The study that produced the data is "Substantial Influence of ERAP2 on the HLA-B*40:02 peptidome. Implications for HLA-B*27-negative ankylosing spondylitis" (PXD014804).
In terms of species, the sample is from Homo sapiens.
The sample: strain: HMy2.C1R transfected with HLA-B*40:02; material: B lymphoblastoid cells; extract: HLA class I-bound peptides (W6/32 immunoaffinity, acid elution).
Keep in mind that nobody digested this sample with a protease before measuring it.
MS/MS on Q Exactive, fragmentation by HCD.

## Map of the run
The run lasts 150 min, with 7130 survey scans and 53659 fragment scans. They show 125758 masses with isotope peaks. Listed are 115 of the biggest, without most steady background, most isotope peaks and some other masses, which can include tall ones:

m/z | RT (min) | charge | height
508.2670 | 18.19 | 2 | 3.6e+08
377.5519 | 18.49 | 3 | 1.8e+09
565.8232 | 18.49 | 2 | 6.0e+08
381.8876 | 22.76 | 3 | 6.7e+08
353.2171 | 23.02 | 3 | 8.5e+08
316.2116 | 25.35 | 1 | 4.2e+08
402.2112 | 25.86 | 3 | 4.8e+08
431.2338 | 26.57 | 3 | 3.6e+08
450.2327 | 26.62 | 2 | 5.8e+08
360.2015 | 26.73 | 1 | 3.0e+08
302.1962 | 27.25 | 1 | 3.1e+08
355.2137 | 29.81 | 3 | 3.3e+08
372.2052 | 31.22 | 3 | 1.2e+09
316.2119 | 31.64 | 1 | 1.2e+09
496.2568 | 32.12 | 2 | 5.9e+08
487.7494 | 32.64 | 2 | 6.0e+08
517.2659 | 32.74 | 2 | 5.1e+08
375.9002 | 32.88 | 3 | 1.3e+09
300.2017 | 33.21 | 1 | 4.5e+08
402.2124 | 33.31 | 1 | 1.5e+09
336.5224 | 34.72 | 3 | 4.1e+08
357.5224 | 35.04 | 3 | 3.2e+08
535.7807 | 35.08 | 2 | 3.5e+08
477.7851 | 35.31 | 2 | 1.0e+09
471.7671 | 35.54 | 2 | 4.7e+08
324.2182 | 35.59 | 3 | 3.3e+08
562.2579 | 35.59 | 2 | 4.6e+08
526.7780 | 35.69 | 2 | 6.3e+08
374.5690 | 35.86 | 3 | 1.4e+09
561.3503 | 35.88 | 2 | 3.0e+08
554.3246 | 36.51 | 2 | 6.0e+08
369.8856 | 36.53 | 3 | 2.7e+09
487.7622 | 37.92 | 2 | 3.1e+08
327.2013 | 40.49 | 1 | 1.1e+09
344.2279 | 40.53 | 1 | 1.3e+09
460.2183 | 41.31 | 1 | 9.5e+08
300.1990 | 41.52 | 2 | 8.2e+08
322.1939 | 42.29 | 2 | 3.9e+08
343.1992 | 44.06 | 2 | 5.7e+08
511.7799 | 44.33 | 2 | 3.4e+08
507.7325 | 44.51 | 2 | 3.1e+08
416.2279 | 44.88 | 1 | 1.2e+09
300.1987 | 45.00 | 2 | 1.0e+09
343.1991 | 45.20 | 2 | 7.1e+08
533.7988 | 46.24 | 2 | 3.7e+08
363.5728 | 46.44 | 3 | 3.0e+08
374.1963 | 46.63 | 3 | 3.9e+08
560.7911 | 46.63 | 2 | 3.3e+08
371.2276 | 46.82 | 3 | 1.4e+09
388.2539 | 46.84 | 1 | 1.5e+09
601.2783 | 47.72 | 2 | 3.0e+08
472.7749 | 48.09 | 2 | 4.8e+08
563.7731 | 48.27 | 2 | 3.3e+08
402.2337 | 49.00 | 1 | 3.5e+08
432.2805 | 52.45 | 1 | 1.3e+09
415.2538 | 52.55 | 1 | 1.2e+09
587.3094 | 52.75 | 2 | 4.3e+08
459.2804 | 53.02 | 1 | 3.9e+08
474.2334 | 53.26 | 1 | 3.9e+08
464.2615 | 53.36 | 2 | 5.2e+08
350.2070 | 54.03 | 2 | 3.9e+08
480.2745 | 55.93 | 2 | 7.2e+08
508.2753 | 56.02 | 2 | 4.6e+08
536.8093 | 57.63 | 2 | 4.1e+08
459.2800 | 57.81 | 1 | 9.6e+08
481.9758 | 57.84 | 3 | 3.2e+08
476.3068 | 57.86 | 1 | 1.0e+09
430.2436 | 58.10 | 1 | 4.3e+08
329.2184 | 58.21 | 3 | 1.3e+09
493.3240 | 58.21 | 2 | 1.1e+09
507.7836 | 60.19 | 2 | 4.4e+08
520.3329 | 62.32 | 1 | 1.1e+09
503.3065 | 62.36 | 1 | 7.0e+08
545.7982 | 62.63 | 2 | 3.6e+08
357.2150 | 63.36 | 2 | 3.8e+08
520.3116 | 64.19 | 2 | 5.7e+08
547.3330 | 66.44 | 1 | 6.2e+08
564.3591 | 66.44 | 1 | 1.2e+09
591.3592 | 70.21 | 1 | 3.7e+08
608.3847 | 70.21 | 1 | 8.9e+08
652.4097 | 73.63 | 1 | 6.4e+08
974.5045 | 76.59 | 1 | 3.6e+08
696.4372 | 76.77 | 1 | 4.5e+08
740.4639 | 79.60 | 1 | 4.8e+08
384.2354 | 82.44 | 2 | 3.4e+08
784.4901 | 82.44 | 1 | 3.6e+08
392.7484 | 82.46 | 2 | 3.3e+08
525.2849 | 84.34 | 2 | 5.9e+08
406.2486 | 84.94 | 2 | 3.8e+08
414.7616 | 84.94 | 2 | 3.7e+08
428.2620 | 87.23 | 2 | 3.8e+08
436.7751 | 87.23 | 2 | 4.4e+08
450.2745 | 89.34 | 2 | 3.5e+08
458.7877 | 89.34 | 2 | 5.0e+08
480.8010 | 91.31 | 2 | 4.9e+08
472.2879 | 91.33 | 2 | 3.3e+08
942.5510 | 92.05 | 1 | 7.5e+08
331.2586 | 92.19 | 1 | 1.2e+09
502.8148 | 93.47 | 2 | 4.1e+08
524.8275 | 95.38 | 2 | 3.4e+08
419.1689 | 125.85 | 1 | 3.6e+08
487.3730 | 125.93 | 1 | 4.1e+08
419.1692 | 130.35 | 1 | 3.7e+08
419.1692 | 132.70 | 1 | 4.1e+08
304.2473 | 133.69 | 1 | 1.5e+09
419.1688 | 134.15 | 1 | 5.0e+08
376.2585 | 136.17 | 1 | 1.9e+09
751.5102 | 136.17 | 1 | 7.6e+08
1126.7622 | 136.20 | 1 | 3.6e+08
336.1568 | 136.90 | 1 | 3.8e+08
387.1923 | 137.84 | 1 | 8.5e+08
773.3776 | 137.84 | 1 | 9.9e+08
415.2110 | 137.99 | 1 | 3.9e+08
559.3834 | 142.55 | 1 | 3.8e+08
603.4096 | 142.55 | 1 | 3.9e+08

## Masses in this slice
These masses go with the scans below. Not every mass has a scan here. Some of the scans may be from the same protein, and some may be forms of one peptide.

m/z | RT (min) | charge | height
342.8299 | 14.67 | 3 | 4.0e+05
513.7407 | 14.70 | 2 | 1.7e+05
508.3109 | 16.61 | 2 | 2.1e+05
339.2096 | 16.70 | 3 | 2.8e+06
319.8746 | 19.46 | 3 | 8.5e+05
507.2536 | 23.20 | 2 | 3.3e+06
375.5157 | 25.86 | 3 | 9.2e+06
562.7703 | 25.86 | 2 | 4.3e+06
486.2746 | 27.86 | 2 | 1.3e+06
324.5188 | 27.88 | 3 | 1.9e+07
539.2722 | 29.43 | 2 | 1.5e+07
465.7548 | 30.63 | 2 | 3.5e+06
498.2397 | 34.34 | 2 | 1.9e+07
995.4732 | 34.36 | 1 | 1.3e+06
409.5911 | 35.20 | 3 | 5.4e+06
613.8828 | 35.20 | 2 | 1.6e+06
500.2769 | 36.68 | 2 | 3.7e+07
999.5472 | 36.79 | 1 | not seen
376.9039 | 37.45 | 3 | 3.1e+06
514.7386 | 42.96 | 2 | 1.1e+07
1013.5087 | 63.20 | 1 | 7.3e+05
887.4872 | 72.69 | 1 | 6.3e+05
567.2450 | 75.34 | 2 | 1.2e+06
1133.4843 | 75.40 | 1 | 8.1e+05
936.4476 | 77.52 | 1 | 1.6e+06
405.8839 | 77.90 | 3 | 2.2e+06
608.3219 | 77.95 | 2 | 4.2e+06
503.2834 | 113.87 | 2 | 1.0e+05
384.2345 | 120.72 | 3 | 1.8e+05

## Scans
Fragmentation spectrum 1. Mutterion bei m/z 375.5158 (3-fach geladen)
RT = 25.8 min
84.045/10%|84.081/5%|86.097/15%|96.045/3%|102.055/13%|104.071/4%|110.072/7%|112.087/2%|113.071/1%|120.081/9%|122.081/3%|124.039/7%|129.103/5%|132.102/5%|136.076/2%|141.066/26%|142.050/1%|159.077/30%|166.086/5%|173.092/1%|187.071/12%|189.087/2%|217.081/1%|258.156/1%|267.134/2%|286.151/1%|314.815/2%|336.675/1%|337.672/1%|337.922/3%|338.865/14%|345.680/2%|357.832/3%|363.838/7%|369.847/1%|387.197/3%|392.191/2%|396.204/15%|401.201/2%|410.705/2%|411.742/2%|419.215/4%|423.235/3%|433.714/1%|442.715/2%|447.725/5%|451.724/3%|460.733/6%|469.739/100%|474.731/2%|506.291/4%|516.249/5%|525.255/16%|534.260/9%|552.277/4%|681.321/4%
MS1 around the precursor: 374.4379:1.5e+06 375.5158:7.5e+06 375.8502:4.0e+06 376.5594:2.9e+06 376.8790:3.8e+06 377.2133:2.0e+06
Ranked matches:
  GETREERTF 0.99
Peak identities:
mz,ion
84.045,immonium E-H2O
102.055,immonium E
112.087,immonium R-NH3
120.081,immonium F
159.077,a2
166.086,y1
187.071,b2
258.156,int(TR)
267.134,y2
286.151,int(RE)
387.197,int(ETR)
410.705,y6-NH3²⁺
419.215,y6²⁺
423.235,y3
460.733,y7-H2O²⁺
469.739,y7²⁺
525.255,y8-H2O²⁺
534.260,y8²⁺
552.277,y4
681.321,y5

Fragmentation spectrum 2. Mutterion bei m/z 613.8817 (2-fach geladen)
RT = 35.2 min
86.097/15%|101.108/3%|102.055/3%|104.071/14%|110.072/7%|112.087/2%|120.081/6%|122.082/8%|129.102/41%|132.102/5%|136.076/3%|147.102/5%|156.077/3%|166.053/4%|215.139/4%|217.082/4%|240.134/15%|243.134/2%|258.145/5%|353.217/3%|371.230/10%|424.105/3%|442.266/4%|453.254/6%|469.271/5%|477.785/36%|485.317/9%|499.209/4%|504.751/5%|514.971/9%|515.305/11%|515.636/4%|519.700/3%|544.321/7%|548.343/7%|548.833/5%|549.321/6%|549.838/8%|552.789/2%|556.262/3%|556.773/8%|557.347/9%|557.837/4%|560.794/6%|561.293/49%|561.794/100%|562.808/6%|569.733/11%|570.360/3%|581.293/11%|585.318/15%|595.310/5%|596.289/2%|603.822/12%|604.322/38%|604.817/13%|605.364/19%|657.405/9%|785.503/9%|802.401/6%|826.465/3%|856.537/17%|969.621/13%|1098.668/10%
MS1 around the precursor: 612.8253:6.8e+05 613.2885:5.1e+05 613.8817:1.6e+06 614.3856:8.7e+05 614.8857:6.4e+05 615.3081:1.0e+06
Ranked matches:
  KEIAKLRQQL 0.99
Peak identities:
mz,ion
86.097,immonium L/I
101.108,a1
102.055,immonium E
112.087,immonium R-NH3
132.102,y1
240.134,b2-H2O
243.134,y2-NH3
258.145,b2
353.217,b3-H2O
371.230,b3
442.266,b4
485.317,y8²⁺
544.321,y4
548.343,b9²⁺
549.838,y9²⁺
570.360,b5
605.364,precursor-NH3²⁺
657.405,y5
785.503,y6
856.537,y7
969.621,y8
1098.668,y9

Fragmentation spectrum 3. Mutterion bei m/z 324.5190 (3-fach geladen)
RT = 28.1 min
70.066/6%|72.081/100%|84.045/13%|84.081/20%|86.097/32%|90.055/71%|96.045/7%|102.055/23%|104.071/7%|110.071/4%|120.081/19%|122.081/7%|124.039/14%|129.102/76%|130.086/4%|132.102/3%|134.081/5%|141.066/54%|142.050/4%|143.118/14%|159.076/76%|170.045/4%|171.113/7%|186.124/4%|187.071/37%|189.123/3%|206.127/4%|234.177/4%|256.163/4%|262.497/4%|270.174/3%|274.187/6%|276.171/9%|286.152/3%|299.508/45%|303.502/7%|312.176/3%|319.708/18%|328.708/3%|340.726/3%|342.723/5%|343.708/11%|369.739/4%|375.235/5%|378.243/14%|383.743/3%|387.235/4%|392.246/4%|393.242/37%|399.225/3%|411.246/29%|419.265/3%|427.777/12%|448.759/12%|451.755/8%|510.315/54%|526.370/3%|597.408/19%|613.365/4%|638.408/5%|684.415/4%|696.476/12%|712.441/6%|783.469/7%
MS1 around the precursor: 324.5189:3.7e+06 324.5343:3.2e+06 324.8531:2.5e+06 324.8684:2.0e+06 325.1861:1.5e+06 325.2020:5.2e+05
Ranked matches:
  GEFKVHRV 0.99
Peak identities:
mz,ion
72.081,immonium V
84.045,immonium E-H2O
84.081,immonium K-NH3
102.055,immonium E
110.071,immonium H
120.081,immonium F
159.076,a2
187.071,b2
206.127,y3²⁺
262.497,y6³⁺
274.187,y2
276.171,int(FK)
319.708,y5²⁺
393.242,y6²⁺
411.246,y3
448.759,y7-H2O²⁺
510.315,y4
638.408,y5

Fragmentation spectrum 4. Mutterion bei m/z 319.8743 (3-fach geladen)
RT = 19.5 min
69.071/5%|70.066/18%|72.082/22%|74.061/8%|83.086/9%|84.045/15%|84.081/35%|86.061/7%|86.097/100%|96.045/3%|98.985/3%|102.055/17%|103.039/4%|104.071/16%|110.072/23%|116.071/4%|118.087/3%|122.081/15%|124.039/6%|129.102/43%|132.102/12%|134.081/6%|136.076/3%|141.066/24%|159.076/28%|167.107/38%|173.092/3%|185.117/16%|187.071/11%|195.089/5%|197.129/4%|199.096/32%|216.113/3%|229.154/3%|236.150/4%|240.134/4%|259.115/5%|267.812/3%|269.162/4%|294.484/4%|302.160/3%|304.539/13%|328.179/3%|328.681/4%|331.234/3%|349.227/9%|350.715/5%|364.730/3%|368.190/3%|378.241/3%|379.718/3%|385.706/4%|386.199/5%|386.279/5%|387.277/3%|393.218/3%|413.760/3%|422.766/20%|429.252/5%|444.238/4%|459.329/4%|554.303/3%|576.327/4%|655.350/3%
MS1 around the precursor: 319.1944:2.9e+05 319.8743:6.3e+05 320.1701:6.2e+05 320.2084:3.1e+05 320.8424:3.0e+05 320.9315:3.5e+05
Ranked matches:
  GEKALKKAI 0.99
Peak identities:
mz,ion
84.045,immonium E-H2O
84.081,immonium K-NH3
86.097,immonium L/I
102.055,immonium E
132.102,y1
159.076,a2
187.071,b2
331.234,y3
368.190,b4-H2O
378.241,b7²⁺
386.199,b4
386.279,y7²⁺
413.760,b8²⁺
459.329,y4

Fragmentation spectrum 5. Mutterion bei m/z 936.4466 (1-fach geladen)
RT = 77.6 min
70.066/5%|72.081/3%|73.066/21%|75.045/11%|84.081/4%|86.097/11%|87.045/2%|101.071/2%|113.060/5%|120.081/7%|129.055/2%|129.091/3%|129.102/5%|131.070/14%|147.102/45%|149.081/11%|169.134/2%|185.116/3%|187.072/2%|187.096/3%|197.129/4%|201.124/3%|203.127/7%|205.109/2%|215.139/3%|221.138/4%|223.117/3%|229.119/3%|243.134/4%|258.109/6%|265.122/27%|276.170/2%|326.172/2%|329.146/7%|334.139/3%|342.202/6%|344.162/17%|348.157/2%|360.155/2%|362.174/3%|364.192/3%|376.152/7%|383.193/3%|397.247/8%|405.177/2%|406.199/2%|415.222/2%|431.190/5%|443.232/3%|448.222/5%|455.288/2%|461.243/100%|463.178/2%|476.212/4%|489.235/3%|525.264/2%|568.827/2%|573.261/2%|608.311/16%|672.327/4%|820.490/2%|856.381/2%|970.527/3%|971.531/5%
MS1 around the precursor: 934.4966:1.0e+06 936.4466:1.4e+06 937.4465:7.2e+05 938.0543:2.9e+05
Ranked matches:
  GEAAFPVM[+15.9949]V 0.99
Peak identities:
mz,ion
70.066,immonium P
72.081,immonium V
120.081,immonium F
169.134,int(PV-CO)
187.072,b2
197.129,int(PV)
201.124,y2-CH4SO
258.109,b3
265.122,y2
329.146,b4
344.162,int(PVM[+15.9949])
364.192,y3
397.247,y4-CH4SO
443.232,y4-H2O
448.222,a5
461.243,y4
476.212,b5
573.261,b6
608.311,y5

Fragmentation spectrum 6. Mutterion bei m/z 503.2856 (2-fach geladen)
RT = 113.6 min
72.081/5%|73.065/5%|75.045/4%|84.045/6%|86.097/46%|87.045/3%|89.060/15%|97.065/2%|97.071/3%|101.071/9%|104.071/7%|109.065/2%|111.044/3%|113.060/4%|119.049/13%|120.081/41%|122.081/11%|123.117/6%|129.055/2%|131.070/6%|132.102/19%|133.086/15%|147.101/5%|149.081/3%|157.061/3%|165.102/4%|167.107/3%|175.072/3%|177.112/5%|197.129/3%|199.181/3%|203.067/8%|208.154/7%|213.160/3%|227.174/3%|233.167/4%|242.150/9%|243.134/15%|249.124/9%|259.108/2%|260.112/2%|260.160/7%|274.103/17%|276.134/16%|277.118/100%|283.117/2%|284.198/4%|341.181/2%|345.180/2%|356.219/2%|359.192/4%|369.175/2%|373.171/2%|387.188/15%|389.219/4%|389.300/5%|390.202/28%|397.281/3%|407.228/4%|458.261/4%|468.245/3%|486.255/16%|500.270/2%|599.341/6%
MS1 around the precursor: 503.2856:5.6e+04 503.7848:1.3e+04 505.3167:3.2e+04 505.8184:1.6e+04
Ranked matches:
  SDALVIFQL 0.99
Peak identities:
mz,ion
72.081,immonium V
84.045,immonium Q-NH3
86.097,immonium L/I
101.071,immonium Q
120.081,immonium F
132.102,y1
175.072,a2
203.067,b2
213.160,int(LV)
242.150,y2-H2O
243.134,y2-NH3
260.160,y2
274.103,b3
276.134,int(FQ)
284.198,int(ALV)
359.192,a4
369.175,b4-H2O
387.188,b4
389.219,y3-H2O
390.202,y3-NH3
397.281,int(ALVI)
407.228,y3
458.261,a5
468.245,b5-H2O
486.255,b5
599.341,b6

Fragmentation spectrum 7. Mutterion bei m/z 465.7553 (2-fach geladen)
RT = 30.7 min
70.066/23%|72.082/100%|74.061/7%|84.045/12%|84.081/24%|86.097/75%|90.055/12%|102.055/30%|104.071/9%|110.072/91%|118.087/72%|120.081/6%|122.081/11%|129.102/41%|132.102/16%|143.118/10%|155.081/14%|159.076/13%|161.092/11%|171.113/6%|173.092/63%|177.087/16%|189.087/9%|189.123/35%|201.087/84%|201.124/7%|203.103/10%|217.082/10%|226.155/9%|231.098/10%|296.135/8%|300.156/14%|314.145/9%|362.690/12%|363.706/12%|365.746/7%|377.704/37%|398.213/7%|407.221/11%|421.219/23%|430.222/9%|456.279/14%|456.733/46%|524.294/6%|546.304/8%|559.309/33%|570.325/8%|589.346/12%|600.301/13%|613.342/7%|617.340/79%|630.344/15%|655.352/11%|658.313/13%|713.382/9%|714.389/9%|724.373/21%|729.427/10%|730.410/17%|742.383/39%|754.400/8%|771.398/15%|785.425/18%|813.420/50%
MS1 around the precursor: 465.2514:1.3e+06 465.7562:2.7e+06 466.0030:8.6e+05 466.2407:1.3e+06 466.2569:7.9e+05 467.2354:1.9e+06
Ranked matches:
  AELRNASAV 0.99
Peak identities:
mz,ion
72.082,immonium V
84.045,immonium E-H2O
86.097,immonium L/I
102.055,immonium E
118.087,y1
159.076,int(AS)
171.113,y2-H2O
173.092,a2
189.123,y2
201.087,b2
362.690,b7-H2O²⁺
398.213,b8-H2O²⁺
407.221,b8²⁺
600.301,y6-NH3
617.340,y6
655.352,b6
714.389,a7
724.373,b7-H2O
730.410,y7
742.383,b7
785.425,a8
813.420,b8

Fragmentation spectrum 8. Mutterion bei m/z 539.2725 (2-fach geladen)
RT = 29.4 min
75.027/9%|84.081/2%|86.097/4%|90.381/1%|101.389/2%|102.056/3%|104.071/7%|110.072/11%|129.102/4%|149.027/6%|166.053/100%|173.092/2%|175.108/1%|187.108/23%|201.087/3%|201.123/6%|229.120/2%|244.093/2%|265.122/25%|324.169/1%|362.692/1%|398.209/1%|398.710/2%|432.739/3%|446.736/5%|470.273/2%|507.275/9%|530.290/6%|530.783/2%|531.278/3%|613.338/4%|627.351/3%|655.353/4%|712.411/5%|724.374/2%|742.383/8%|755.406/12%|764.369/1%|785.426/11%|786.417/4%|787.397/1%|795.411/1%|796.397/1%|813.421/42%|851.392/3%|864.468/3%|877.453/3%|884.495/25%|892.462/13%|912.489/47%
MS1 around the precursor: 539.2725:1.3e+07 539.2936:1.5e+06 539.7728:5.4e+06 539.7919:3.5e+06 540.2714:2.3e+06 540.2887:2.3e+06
Compared with scan 7, the neutral mass is about 147.03 Da heavier. The peaks in common include scan 7's b2, b6, b7 and b8. Moved by the same mass: that scan's y1 to 265.122 (y2 here), y6 to 764.369 (y7 here), y7 to 877.453 (y8 here).
Ranked matches:
  AELRNASAVM[+15.9949] 0.99
Peak identities:
mz,ion
86.097,immonium L/I
102.056,immonium E
166.053,y1
173.092,a2
201.087,b2
201.123,y2-CH4SO
265.122,y2
362.692,b7-H2O²⁺
398.209,b8-H2O²⁺
470.273,b4
507.275,precursor-CH4SO²⁺
655.353,b6
724.374,b7-H2O
742.383,b7
764.369,y7
785.426,a8
795.411,b8-H2O
796.397,b8-NH3
813.421,b8
877.453,y8
884.495,a9
912.489,b9

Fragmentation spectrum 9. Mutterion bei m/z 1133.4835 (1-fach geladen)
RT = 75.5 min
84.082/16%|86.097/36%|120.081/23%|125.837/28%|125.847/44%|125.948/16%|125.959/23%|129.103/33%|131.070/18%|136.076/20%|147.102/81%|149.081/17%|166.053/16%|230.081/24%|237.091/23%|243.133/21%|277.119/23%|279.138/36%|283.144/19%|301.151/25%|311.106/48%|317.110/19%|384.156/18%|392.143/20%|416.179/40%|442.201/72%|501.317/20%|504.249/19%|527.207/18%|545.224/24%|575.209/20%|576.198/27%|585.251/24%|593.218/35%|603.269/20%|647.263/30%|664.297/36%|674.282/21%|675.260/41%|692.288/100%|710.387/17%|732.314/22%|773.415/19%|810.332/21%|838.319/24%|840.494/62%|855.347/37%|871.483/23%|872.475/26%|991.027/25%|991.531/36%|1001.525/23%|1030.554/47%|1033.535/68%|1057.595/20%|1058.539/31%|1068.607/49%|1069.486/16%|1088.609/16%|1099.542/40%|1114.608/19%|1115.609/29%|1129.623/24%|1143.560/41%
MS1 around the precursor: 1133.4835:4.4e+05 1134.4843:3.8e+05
Ranked matches:
  FEDSNVYM[+15.9949]L 0.99
Peak identities:
mz,ion
86.097,immonium L/I
120.081,immonium F
136.076,immonium Y
277.119,b2
279.138,y2
301.151,int(SNV)
317.110,int(DSN)
392.143,b3
416.179,int(DSNV)
442.201,y3
575.209,b5-H2O
576.198,b5-NH3
593.218,b5
664.297,a6
674.282,b6-H2O
675.260,b6-NH3
692.288,b6
838.319,b7-NH3
855.347,b7
1069.486,precursor-CH4SO

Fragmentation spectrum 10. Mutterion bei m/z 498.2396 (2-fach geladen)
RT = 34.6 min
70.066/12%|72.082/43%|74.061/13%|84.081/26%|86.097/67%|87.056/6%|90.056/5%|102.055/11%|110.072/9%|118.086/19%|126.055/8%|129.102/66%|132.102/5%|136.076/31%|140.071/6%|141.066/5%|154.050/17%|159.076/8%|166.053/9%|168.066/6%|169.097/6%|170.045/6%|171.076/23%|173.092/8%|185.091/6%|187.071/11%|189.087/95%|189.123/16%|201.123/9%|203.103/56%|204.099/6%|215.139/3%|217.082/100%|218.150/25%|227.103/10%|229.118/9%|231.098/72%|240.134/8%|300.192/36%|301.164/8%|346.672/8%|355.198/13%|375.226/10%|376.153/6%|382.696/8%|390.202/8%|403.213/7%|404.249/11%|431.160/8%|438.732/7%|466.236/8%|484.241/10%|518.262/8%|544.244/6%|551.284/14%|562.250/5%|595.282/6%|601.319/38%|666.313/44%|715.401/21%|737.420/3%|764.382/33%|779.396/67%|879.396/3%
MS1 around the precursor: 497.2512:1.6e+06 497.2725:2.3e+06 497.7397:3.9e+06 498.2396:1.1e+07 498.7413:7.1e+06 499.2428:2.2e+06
Ranked matches:
  SEIDM[+15.9949]SVKA 0.99
Peak identities:
mz,ion
72.082,immonium V
84.081,immonium K-NH3
86.097,immonium L/I
90.056,y1
102.055,immonium E
189.087,a2
201.123,y2-NH3
217.082,b2
218.150,y2
229.118,int(ID)
300.192,y3-NH3
376.153,int(IDM[+15.9949])
390.202,y7²⁺
404.249,y4
551.284,y5
666.313,y6
715.401,y7-CH4SO
779.396,y7

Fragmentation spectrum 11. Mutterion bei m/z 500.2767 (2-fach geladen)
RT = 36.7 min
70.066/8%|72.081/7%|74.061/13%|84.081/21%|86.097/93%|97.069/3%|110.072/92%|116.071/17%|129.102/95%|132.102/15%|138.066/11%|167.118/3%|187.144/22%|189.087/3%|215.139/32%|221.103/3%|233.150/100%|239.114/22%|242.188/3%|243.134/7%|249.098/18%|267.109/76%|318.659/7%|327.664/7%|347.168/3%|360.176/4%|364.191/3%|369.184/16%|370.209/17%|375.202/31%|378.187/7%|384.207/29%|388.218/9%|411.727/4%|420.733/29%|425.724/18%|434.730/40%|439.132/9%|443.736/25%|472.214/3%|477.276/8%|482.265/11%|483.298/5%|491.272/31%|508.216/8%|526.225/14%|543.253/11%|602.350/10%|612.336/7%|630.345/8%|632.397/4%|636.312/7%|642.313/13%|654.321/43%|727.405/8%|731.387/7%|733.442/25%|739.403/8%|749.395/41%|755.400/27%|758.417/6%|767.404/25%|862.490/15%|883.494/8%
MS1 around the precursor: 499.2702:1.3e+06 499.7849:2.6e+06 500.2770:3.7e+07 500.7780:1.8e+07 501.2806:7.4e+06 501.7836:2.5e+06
Ranked matches:
  HETGTKITI 0.99
Peak identities:
mz,ion
74.061,immonium T
84.081,immonium K-NH3
86.097,immonium L/I
110.072,immonium H
132.102,y1
215.139,y2-H2O
233.150,y2
239.114,a2
242.188,int(KI)
249.098,b2-H2O
267.109,b2
318.659,b6-H2O²⁺
327.664,b6²⁺
375.202,b7-H2O²⁺
384.207,b7²⁺
388.218,int(TGTK)
425.724,b8-H2O²⁺
434.730,b8²⁺
491.272,precursor-H2O²⁺
508.216,b5-H2O
526.225,b5
632.397,y6
636.312,b6-H2O
654.321,b6
733.442,y7
749.395,b7-H2O
767.404,b7
862.490,y8

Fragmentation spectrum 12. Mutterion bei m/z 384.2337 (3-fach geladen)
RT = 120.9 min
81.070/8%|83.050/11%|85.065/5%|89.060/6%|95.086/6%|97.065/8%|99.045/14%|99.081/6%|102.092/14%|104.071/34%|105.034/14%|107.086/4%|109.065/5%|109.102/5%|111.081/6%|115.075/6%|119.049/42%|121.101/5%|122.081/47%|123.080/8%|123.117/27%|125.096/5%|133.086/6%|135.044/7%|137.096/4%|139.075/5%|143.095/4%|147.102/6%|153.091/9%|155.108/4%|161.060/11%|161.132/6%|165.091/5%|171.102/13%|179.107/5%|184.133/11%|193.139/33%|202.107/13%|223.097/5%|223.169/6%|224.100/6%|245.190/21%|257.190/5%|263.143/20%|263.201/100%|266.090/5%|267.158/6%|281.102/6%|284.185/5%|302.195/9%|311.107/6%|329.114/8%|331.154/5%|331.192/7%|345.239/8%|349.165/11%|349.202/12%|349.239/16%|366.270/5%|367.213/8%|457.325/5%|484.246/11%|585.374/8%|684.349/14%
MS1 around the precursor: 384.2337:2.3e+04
Ranked matches: no reliable match

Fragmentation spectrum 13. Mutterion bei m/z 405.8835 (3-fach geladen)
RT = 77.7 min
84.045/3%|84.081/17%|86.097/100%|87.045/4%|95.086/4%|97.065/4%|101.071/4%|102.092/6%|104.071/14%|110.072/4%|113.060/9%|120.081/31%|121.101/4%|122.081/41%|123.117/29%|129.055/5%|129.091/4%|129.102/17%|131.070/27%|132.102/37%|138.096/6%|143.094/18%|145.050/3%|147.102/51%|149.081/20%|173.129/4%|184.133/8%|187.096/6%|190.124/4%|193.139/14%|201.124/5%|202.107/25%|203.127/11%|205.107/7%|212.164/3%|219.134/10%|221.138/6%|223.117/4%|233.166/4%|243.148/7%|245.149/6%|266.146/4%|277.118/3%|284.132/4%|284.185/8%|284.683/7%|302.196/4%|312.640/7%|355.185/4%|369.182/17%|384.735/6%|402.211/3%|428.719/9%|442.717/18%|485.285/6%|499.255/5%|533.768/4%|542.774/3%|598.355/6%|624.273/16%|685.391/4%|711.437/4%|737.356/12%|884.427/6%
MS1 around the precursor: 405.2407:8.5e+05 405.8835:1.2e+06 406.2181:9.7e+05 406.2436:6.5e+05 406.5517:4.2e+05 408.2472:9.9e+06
Ranked matches:
  KENDHLFLSL 0.99
Peak identities:
mz,ion
84.045,immonium E-H2O
84.081,immonium K-NH3
86.097,immonium L/I
110.072,immonium H
120.081,immonium F
132.102,y1
201.124,y2-H2O
219.134,y2
312.640,b5²⁺
369.182,b6²⁺
442.717,b7²⁺
499.255,b8²⁺
533.768,b9-H2O²⁺
542.774,b9²⁺
624.273,b5
737.356,b6
884.427,b7

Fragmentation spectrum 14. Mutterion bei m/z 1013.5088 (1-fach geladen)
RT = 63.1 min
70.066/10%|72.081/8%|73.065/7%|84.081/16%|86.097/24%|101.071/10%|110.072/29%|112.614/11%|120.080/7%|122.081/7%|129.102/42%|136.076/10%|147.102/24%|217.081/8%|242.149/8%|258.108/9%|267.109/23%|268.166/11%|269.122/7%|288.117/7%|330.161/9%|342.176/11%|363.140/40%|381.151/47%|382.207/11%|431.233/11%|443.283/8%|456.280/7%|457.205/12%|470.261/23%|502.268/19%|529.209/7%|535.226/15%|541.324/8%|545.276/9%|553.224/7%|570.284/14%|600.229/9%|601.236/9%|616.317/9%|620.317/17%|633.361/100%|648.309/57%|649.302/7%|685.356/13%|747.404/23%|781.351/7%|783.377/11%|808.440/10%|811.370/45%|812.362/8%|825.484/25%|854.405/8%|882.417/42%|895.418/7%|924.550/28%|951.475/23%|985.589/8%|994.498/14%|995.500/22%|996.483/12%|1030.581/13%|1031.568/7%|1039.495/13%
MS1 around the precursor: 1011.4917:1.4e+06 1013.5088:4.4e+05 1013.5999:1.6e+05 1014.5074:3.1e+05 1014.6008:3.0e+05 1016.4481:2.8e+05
Ranked matches:
  HENPGLYAL 0.99
Peak identities:
mz,ion
70.066,immonium P
86.097,immonium L/I
110.072,immonium H
136.076,immonium Y
267.109,b2
268.166,int(PGL)
269.122,int(NPG)
381.151,b3
382.207,int(NPGL)
502.268,int(PGLYA)
535.226,b5
620.317,a6
633.361,y6
648.309,b6
747.404,y7
783.377,a7
811.370,b7
882.417,b8
995.500,precursor-H2O
996.483,precursor-NH3

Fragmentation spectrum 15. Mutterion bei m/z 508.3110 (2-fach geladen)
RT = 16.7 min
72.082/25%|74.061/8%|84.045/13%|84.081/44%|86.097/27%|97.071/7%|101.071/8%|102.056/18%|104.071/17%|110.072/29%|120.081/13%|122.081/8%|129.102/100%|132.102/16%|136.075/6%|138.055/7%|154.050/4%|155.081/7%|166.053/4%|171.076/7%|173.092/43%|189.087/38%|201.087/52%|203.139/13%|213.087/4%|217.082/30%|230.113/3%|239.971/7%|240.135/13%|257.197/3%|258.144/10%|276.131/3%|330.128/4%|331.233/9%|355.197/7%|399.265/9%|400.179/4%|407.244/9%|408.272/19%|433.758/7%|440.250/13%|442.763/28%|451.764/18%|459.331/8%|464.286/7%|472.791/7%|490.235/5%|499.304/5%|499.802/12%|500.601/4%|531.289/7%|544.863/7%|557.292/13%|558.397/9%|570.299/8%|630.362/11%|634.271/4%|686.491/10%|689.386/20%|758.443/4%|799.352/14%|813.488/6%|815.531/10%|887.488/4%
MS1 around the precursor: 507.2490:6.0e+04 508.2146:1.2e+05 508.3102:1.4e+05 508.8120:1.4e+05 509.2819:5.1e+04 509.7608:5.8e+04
Ranked matches:
  AEEKVKKAL 0.99
Peak identities:
mz,ion
72.082,immonium V
84.045,immonium E-H2O
84.081,immonium K-NH3
86.097,immonium L/I
102.056,immonium E
132.102,y1
173.092,a2
201.087,b2
203.139,y2
330.128,b3
331.233,y3
399.265,y7-H2O²⁺
407.244,b7²⁺
408.272,y7²⁺
433.758,b8-H2O²⁺
442.763,b8²⁺
459.331,y4
472.791,y8²⁺
499.304,precursor-H2O²⁺
499.802,precursor-NH3²⁺
557.292,b5
558.397,y5
686.491,y6
813.488,b7
815.531,y7

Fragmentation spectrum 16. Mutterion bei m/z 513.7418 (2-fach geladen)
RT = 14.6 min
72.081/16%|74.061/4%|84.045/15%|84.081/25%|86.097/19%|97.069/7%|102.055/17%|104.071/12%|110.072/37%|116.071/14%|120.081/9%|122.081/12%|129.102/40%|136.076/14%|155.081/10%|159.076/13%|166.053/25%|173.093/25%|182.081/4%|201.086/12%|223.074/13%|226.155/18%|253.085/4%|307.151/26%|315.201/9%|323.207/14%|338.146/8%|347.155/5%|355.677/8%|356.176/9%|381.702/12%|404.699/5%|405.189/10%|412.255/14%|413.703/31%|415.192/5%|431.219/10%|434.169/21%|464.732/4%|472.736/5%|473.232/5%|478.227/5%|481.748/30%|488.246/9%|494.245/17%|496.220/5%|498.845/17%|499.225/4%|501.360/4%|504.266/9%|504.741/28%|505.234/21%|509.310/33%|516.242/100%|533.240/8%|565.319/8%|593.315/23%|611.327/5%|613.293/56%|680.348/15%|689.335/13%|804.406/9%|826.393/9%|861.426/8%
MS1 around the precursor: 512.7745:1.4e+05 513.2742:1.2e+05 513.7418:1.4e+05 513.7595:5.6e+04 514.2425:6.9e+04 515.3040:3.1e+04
Ranked matches:
  AEHRVPNGM[+15.9949] 0.99
Peak identities:
mz,ion
72.081,immonium V
84.045,immonium E-H2O
102.055,immonium E
110.072,immonium H
159.076,y2-CH4SO
166.053,y1
173.093,a2
201.086,b2
223.074,y2
338.146,b3
381.702,y7-CH4SO²⁺
405.189,y7-NH3²⁺
413.703,y7²⁺
431.219,b8²⁺
434.169,y4
478.227,y8²⁺
494.245,b4
504.741,precursor-H2O²⁺
505.234,precursor-NH3²⁺
533.240,y5
565.319,a5
593.315,b5
689.335,y6
804.406,b7
826.393,y7
861.426,b8
Probable second peptide in the scan: RETEPPPKA (2+), giving y3 315.201, y4 412.255, y5 509.310, b4 516.242, b5 613.293

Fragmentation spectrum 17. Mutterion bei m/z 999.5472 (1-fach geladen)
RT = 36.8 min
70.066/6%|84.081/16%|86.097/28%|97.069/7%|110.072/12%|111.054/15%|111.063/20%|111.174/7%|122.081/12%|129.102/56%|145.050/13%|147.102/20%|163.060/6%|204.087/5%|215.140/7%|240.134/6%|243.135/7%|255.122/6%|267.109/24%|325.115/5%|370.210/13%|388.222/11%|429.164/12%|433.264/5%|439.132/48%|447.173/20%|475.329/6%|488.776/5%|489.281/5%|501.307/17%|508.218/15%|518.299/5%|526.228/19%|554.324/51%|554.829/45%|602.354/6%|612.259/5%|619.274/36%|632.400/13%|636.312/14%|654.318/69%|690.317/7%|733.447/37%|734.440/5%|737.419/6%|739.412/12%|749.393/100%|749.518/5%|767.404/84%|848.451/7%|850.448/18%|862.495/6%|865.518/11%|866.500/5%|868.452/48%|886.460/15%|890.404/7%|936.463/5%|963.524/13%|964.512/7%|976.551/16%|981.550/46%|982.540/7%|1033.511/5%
Same neutral mass as scan 11, in a different charge state and at about the same time. Recurring here: that scan's b2, b5, b6, b7, y6, y7 and y8.
Ranked matches:
  HETGTKITI 0.99
Peak identities:
mz,ion
84.081,immonium K-NH3
86.097,immonium L/I
110.072,immonium H
215.140,y2-H2O
267.109,b2
388.222,int(TGTK)
508.218,b5-H2O
526.228,b5
632.400,y6
636.312,b6-H2O
654.318,b6
733.447,y7
739.412,a7
749.393,b7-H2O
767.404,b7
850.448,b8-H2O
862.495,y8
868.452,b8
981.550,precursor-H2O

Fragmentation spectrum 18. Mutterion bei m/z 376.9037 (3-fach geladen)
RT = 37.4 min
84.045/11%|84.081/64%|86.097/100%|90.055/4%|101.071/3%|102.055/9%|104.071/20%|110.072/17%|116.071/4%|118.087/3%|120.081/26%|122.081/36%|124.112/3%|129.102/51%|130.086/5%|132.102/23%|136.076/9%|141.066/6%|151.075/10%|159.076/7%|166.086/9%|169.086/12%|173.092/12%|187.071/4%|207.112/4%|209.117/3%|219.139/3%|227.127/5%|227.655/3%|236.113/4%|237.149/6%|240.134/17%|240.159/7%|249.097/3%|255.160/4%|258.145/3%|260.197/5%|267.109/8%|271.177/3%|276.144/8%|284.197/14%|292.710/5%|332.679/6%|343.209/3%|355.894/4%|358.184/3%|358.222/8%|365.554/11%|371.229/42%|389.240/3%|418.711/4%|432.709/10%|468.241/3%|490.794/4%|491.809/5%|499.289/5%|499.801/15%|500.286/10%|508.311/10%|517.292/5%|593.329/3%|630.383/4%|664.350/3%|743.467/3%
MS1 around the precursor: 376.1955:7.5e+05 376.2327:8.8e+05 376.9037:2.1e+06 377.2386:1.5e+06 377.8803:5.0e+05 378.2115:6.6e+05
Ranked matches: not identified

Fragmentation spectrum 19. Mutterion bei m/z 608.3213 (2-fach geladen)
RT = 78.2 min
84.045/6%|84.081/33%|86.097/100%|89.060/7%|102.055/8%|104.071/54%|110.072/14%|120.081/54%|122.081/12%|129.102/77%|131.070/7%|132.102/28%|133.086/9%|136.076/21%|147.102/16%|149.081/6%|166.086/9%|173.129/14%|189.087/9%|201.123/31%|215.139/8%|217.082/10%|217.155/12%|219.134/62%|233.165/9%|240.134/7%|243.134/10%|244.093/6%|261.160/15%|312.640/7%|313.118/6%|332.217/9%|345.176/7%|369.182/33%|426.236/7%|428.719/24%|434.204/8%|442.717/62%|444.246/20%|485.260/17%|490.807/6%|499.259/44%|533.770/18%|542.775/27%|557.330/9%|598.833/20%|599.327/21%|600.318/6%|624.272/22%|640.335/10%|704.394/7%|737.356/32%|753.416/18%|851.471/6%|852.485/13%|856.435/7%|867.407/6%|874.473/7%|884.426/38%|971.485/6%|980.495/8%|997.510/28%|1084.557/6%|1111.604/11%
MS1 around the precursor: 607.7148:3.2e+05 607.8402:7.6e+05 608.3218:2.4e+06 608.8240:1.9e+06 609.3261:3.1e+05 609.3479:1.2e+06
The same neutral mass as scan 13, in a different charge state and at about the same time. Shared peaks include that scan's b6, b6²⁺, b7, b7²⁺, b8²⁺, b9²⁺, y1 and y2.
Ranked matches:
  KENDHLFLSL 0.99
Peak identities:
mz,ion
84.045,immonium E-H2O
84.081,immonium K-NH3
86.097,immonium L/I
102.055,immonium E
110.072,immonium H
120.081,immonium F
132.102,y1
201.123,y2-H2O
219.134,y2
233.165,int(LF-CO)
240.134,b2-H2O
244.093,int(EN)
261.160,int(LF)
312.640,b5²⁺
332.217,y3
369.182,b6²⁺
434.204,b7-NH3²⁺
442.717,b7²⁺
499.259,b8²⁺
533.770,b9-H2O²⁺
542.775,b9²⁺
624.272,b5
737.356,b6
856.435,a7
867.407,b7-NH3
884.426,b7
997.510,b8

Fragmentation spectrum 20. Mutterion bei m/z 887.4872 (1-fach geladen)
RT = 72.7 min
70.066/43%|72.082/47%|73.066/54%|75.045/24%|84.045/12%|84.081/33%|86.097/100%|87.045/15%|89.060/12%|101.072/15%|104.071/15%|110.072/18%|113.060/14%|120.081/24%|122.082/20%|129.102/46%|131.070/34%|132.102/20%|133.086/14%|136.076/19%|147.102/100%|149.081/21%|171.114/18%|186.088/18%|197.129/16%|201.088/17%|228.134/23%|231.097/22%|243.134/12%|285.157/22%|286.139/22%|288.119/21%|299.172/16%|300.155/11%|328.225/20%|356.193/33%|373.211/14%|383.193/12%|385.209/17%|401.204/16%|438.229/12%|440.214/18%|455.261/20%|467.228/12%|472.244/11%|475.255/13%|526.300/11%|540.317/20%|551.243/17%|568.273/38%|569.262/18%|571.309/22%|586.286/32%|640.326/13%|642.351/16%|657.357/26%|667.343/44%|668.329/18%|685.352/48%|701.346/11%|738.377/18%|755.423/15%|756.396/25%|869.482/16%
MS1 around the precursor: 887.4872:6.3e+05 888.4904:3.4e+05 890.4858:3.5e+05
Ranked matches:
  TEGLGQVAL 0.99
Peak identities:
mz,ion
72.082,immonium V
84.045,immonium E-H2O
86.097,immonium L/I
101.072,immonium Q
132.102,y1
228.134,int(GLG)
231.097,b2
285.157,int(GQV)
288.119,b3
299.172,int(LGQ)
300.155,int(EGL)
356.193,int(GLGQ)
373.211,a4
383.193,b4-H2O
401.204,b4
440.214,b5-H2O
568.273,b6-H2O
569.262,b6-NH3
586.286,b6
657.357,a7
667.343,b7-H2O
668.329,b7-NH3
685.352,b7
738.377,b8-H2O
756.396,b8
869.482,precursor-H2O

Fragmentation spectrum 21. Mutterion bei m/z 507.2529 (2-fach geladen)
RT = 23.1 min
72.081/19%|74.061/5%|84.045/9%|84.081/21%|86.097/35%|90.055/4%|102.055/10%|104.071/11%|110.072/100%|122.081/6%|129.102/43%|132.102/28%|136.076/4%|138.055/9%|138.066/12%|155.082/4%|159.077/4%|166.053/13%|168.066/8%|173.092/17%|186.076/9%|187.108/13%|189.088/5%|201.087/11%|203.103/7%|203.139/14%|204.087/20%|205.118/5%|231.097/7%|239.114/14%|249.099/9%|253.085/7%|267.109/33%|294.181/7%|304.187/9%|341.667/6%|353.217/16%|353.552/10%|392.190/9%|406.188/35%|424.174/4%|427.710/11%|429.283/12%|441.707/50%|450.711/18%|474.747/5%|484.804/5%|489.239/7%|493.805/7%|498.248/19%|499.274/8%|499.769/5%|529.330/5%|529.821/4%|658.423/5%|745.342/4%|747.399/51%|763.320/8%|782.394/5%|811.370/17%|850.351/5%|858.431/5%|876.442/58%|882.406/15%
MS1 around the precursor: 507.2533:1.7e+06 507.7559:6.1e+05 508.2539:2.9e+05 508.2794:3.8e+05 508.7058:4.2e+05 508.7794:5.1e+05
Ranked matches:
  HESRATEAL 0.99
Peak identities:
mz,ion
74.061,immonium T
84.045,immonium E-H2O
86.097,immonium L/I
102.055,immonium E
110.072,immonium H
132.102,y1
155.082,int(AT-H2O)
173.092,int(AT)
201.087,int(EA)
203.103,int(TE-CO)
203.139,y2
231.097,int(TE)
239.114,a2
249.099,b2-H2O
267.109,b2
341.667,b6²⁺
406.188,b7²⁺
441.707,b8²⁺
498.248,precursor-H2O²⁺
747.399,y7
811.370,b7
858.431,y8-H2O
876.442,y8
882.406,b8

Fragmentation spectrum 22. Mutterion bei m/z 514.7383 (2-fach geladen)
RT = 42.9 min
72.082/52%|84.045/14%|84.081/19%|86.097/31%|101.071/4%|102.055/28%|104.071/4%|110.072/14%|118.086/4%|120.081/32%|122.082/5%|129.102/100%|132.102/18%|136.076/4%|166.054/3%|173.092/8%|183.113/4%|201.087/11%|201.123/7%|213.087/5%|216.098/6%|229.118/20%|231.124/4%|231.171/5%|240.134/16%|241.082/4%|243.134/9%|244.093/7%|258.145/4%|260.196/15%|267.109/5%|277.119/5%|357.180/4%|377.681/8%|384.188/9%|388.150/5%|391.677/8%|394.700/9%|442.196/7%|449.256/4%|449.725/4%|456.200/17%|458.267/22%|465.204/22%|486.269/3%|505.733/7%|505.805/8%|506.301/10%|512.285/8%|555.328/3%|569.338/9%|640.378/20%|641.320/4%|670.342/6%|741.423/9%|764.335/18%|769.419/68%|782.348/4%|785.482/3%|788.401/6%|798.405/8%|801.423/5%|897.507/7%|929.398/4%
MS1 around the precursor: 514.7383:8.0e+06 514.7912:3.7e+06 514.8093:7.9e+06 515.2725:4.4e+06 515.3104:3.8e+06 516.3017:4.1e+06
Ranked matches:
  [-17.0265]-QEFEKHEV 0.99
Peak identities:
mz,ion
72.082,immonium V
84.045,a1
84.081,immonium K-NH3
101.071,immonium Q
102.055,immonium E
110.072,immonium H
118.086,y1
120.081,immonium F
213.087,a2
229.118,y2-H2O
241.082,b2
384.188,y3
388.150,b3
391.677,b6²⁺
394.700,y6²⁺
456.200,b7²⁺
505.733,precursor-H2O²⁺
512.285,y4
641.320,y5
764.335,b6-H2O
782.348,b6
788.401,y6

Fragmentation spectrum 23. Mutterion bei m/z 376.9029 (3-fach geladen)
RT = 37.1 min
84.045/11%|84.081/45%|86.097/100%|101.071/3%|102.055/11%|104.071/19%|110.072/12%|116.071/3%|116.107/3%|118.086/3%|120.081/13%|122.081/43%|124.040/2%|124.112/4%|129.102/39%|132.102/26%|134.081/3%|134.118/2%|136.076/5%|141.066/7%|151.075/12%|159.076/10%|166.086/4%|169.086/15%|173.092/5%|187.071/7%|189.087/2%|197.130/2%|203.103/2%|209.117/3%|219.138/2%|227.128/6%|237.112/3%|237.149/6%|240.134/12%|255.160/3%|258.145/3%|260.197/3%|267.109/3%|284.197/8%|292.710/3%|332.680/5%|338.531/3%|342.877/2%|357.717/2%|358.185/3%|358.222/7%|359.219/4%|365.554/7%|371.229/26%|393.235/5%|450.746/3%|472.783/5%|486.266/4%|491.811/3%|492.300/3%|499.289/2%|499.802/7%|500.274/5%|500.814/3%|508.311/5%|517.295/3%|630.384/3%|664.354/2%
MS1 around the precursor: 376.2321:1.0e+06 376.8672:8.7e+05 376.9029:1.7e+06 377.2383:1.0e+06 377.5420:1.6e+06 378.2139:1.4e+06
Ranked matches:
  KEKLLQEKL 0.99
Peak identities:
mz,ion
84.045,immonium E-H2O
84.081,immonium K-NH3
86.097,immonium L/I
101.071,immonium Q
102.055,immonium E
132.102,y1
240.134,b2-H2O
258.145,b2
260.197,y2
371.229,precursor-NH3³⁺
499.289,y4-H2O
500.274,y4-NH3
517.295,y4
630.384,y5

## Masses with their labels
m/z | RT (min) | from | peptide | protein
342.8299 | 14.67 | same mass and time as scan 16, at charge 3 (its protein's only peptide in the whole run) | AEHRVPNGM[+15.9949] | CCDC186 (rests on one peptide)
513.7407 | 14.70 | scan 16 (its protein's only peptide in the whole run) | AEHRVPNGM[+15.9949] | CCDC186 (rests on one peptide)
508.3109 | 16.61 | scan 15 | AEEKVKKAL | SCFD2
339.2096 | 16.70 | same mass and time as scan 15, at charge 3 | AEEKVKKAL | SCFD2
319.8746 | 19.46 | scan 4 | GEKALKKAI | SMYD2
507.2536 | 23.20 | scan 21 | HESRATEAL | UTP4
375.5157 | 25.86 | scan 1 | GETREERTF | LCP1 (or a close relative)
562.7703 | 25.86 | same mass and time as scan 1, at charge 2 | GETREERTF | LCP1 (or a close relative)
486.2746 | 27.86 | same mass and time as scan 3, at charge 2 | GEFKVHRV | UTP4
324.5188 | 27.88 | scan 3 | GEFKVHRV | UTP4
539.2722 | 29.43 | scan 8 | AELRNASAVM[+15.9949] | RUNX2 (or a close relative)
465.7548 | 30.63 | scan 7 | AELRNASAV | RUNX2 (or a close relative)
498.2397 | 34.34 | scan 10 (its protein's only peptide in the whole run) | SEIDM[+15.9949]SVKA | SLC20A1 (rests on one peptide)
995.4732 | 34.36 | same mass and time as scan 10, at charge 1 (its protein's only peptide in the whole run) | SEIDM[+15.9949]SVKA | SLC20A1 (rests on one peptide)
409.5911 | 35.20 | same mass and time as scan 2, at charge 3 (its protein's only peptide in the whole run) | KEIAKLRQQL | FAM117B (rests on one peptide)
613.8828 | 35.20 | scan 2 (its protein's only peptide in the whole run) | KEIAKLRQQL | FAM117B (rests on one peptide)
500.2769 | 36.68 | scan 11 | HETGTKITI | IGF2BP2
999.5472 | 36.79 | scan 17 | HETGTKITI | IGF2BP2
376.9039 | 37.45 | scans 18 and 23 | KEKLLQEKL | FRMD4B
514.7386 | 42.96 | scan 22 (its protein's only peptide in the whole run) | [-17.0265]-QEFEKHEV | DUSP22 (rests on one peptide)
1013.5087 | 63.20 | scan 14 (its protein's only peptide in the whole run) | HENPGLYAL | KIF24 (rests on one peptide)
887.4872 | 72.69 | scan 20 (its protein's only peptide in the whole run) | TEGLGQVAL | CREB3L3 (rests on one peptide)
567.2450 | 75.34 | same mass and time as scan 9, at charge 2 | FEDSNVYM[+15.9949]L | SMYD2
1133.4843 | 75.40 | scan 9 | FEDSNVYM[+15.9949]L | SMYD2
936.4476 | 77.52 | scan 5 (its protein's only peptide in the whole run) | GEAAFPVM[+15.9949]V | TCAF2 (rests on one peptide)
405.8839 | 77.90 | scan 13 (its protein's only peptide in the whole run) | KENDHLFLSL | CALCOCO2 (rests on one peptide)
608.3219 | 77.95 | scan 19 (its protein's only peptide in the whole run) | KENDHLFLSL | CALCOCO2 (rests on one peptide)
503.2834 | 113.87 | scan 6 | SDALVIFQL | LCP1
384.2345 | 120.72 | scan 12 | unknown | -

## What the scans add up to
- Scans 1 and 6: 2 peptides of Plastin-2 (LCP1, P13796). These scans cover residues 392-400 and 421-429 of its 627 residues. 1 of the peptides could also come from a close relative.
- Scans 3 and 21: 2 peptides of U3 small nucleolar RNA-associated protein 4 homolog (UTP4, Q969X6). These scans cover residues 2-9 and 58-66 of its 686 residues.
- Scans 4 and 9: 2 peptides of N-lysine methyltransferase SMYD2 (SMYD2, Q9NRG4). These scans cover residues 332-340 and 401-409 of its 433 residues.
- Scans 7 and 8: 2 peptides of Runt-related transcription factor 2 (RUNX2, Q13950). These scans cover residues 166-175 of its 521 residues. Each could also come from a close relative.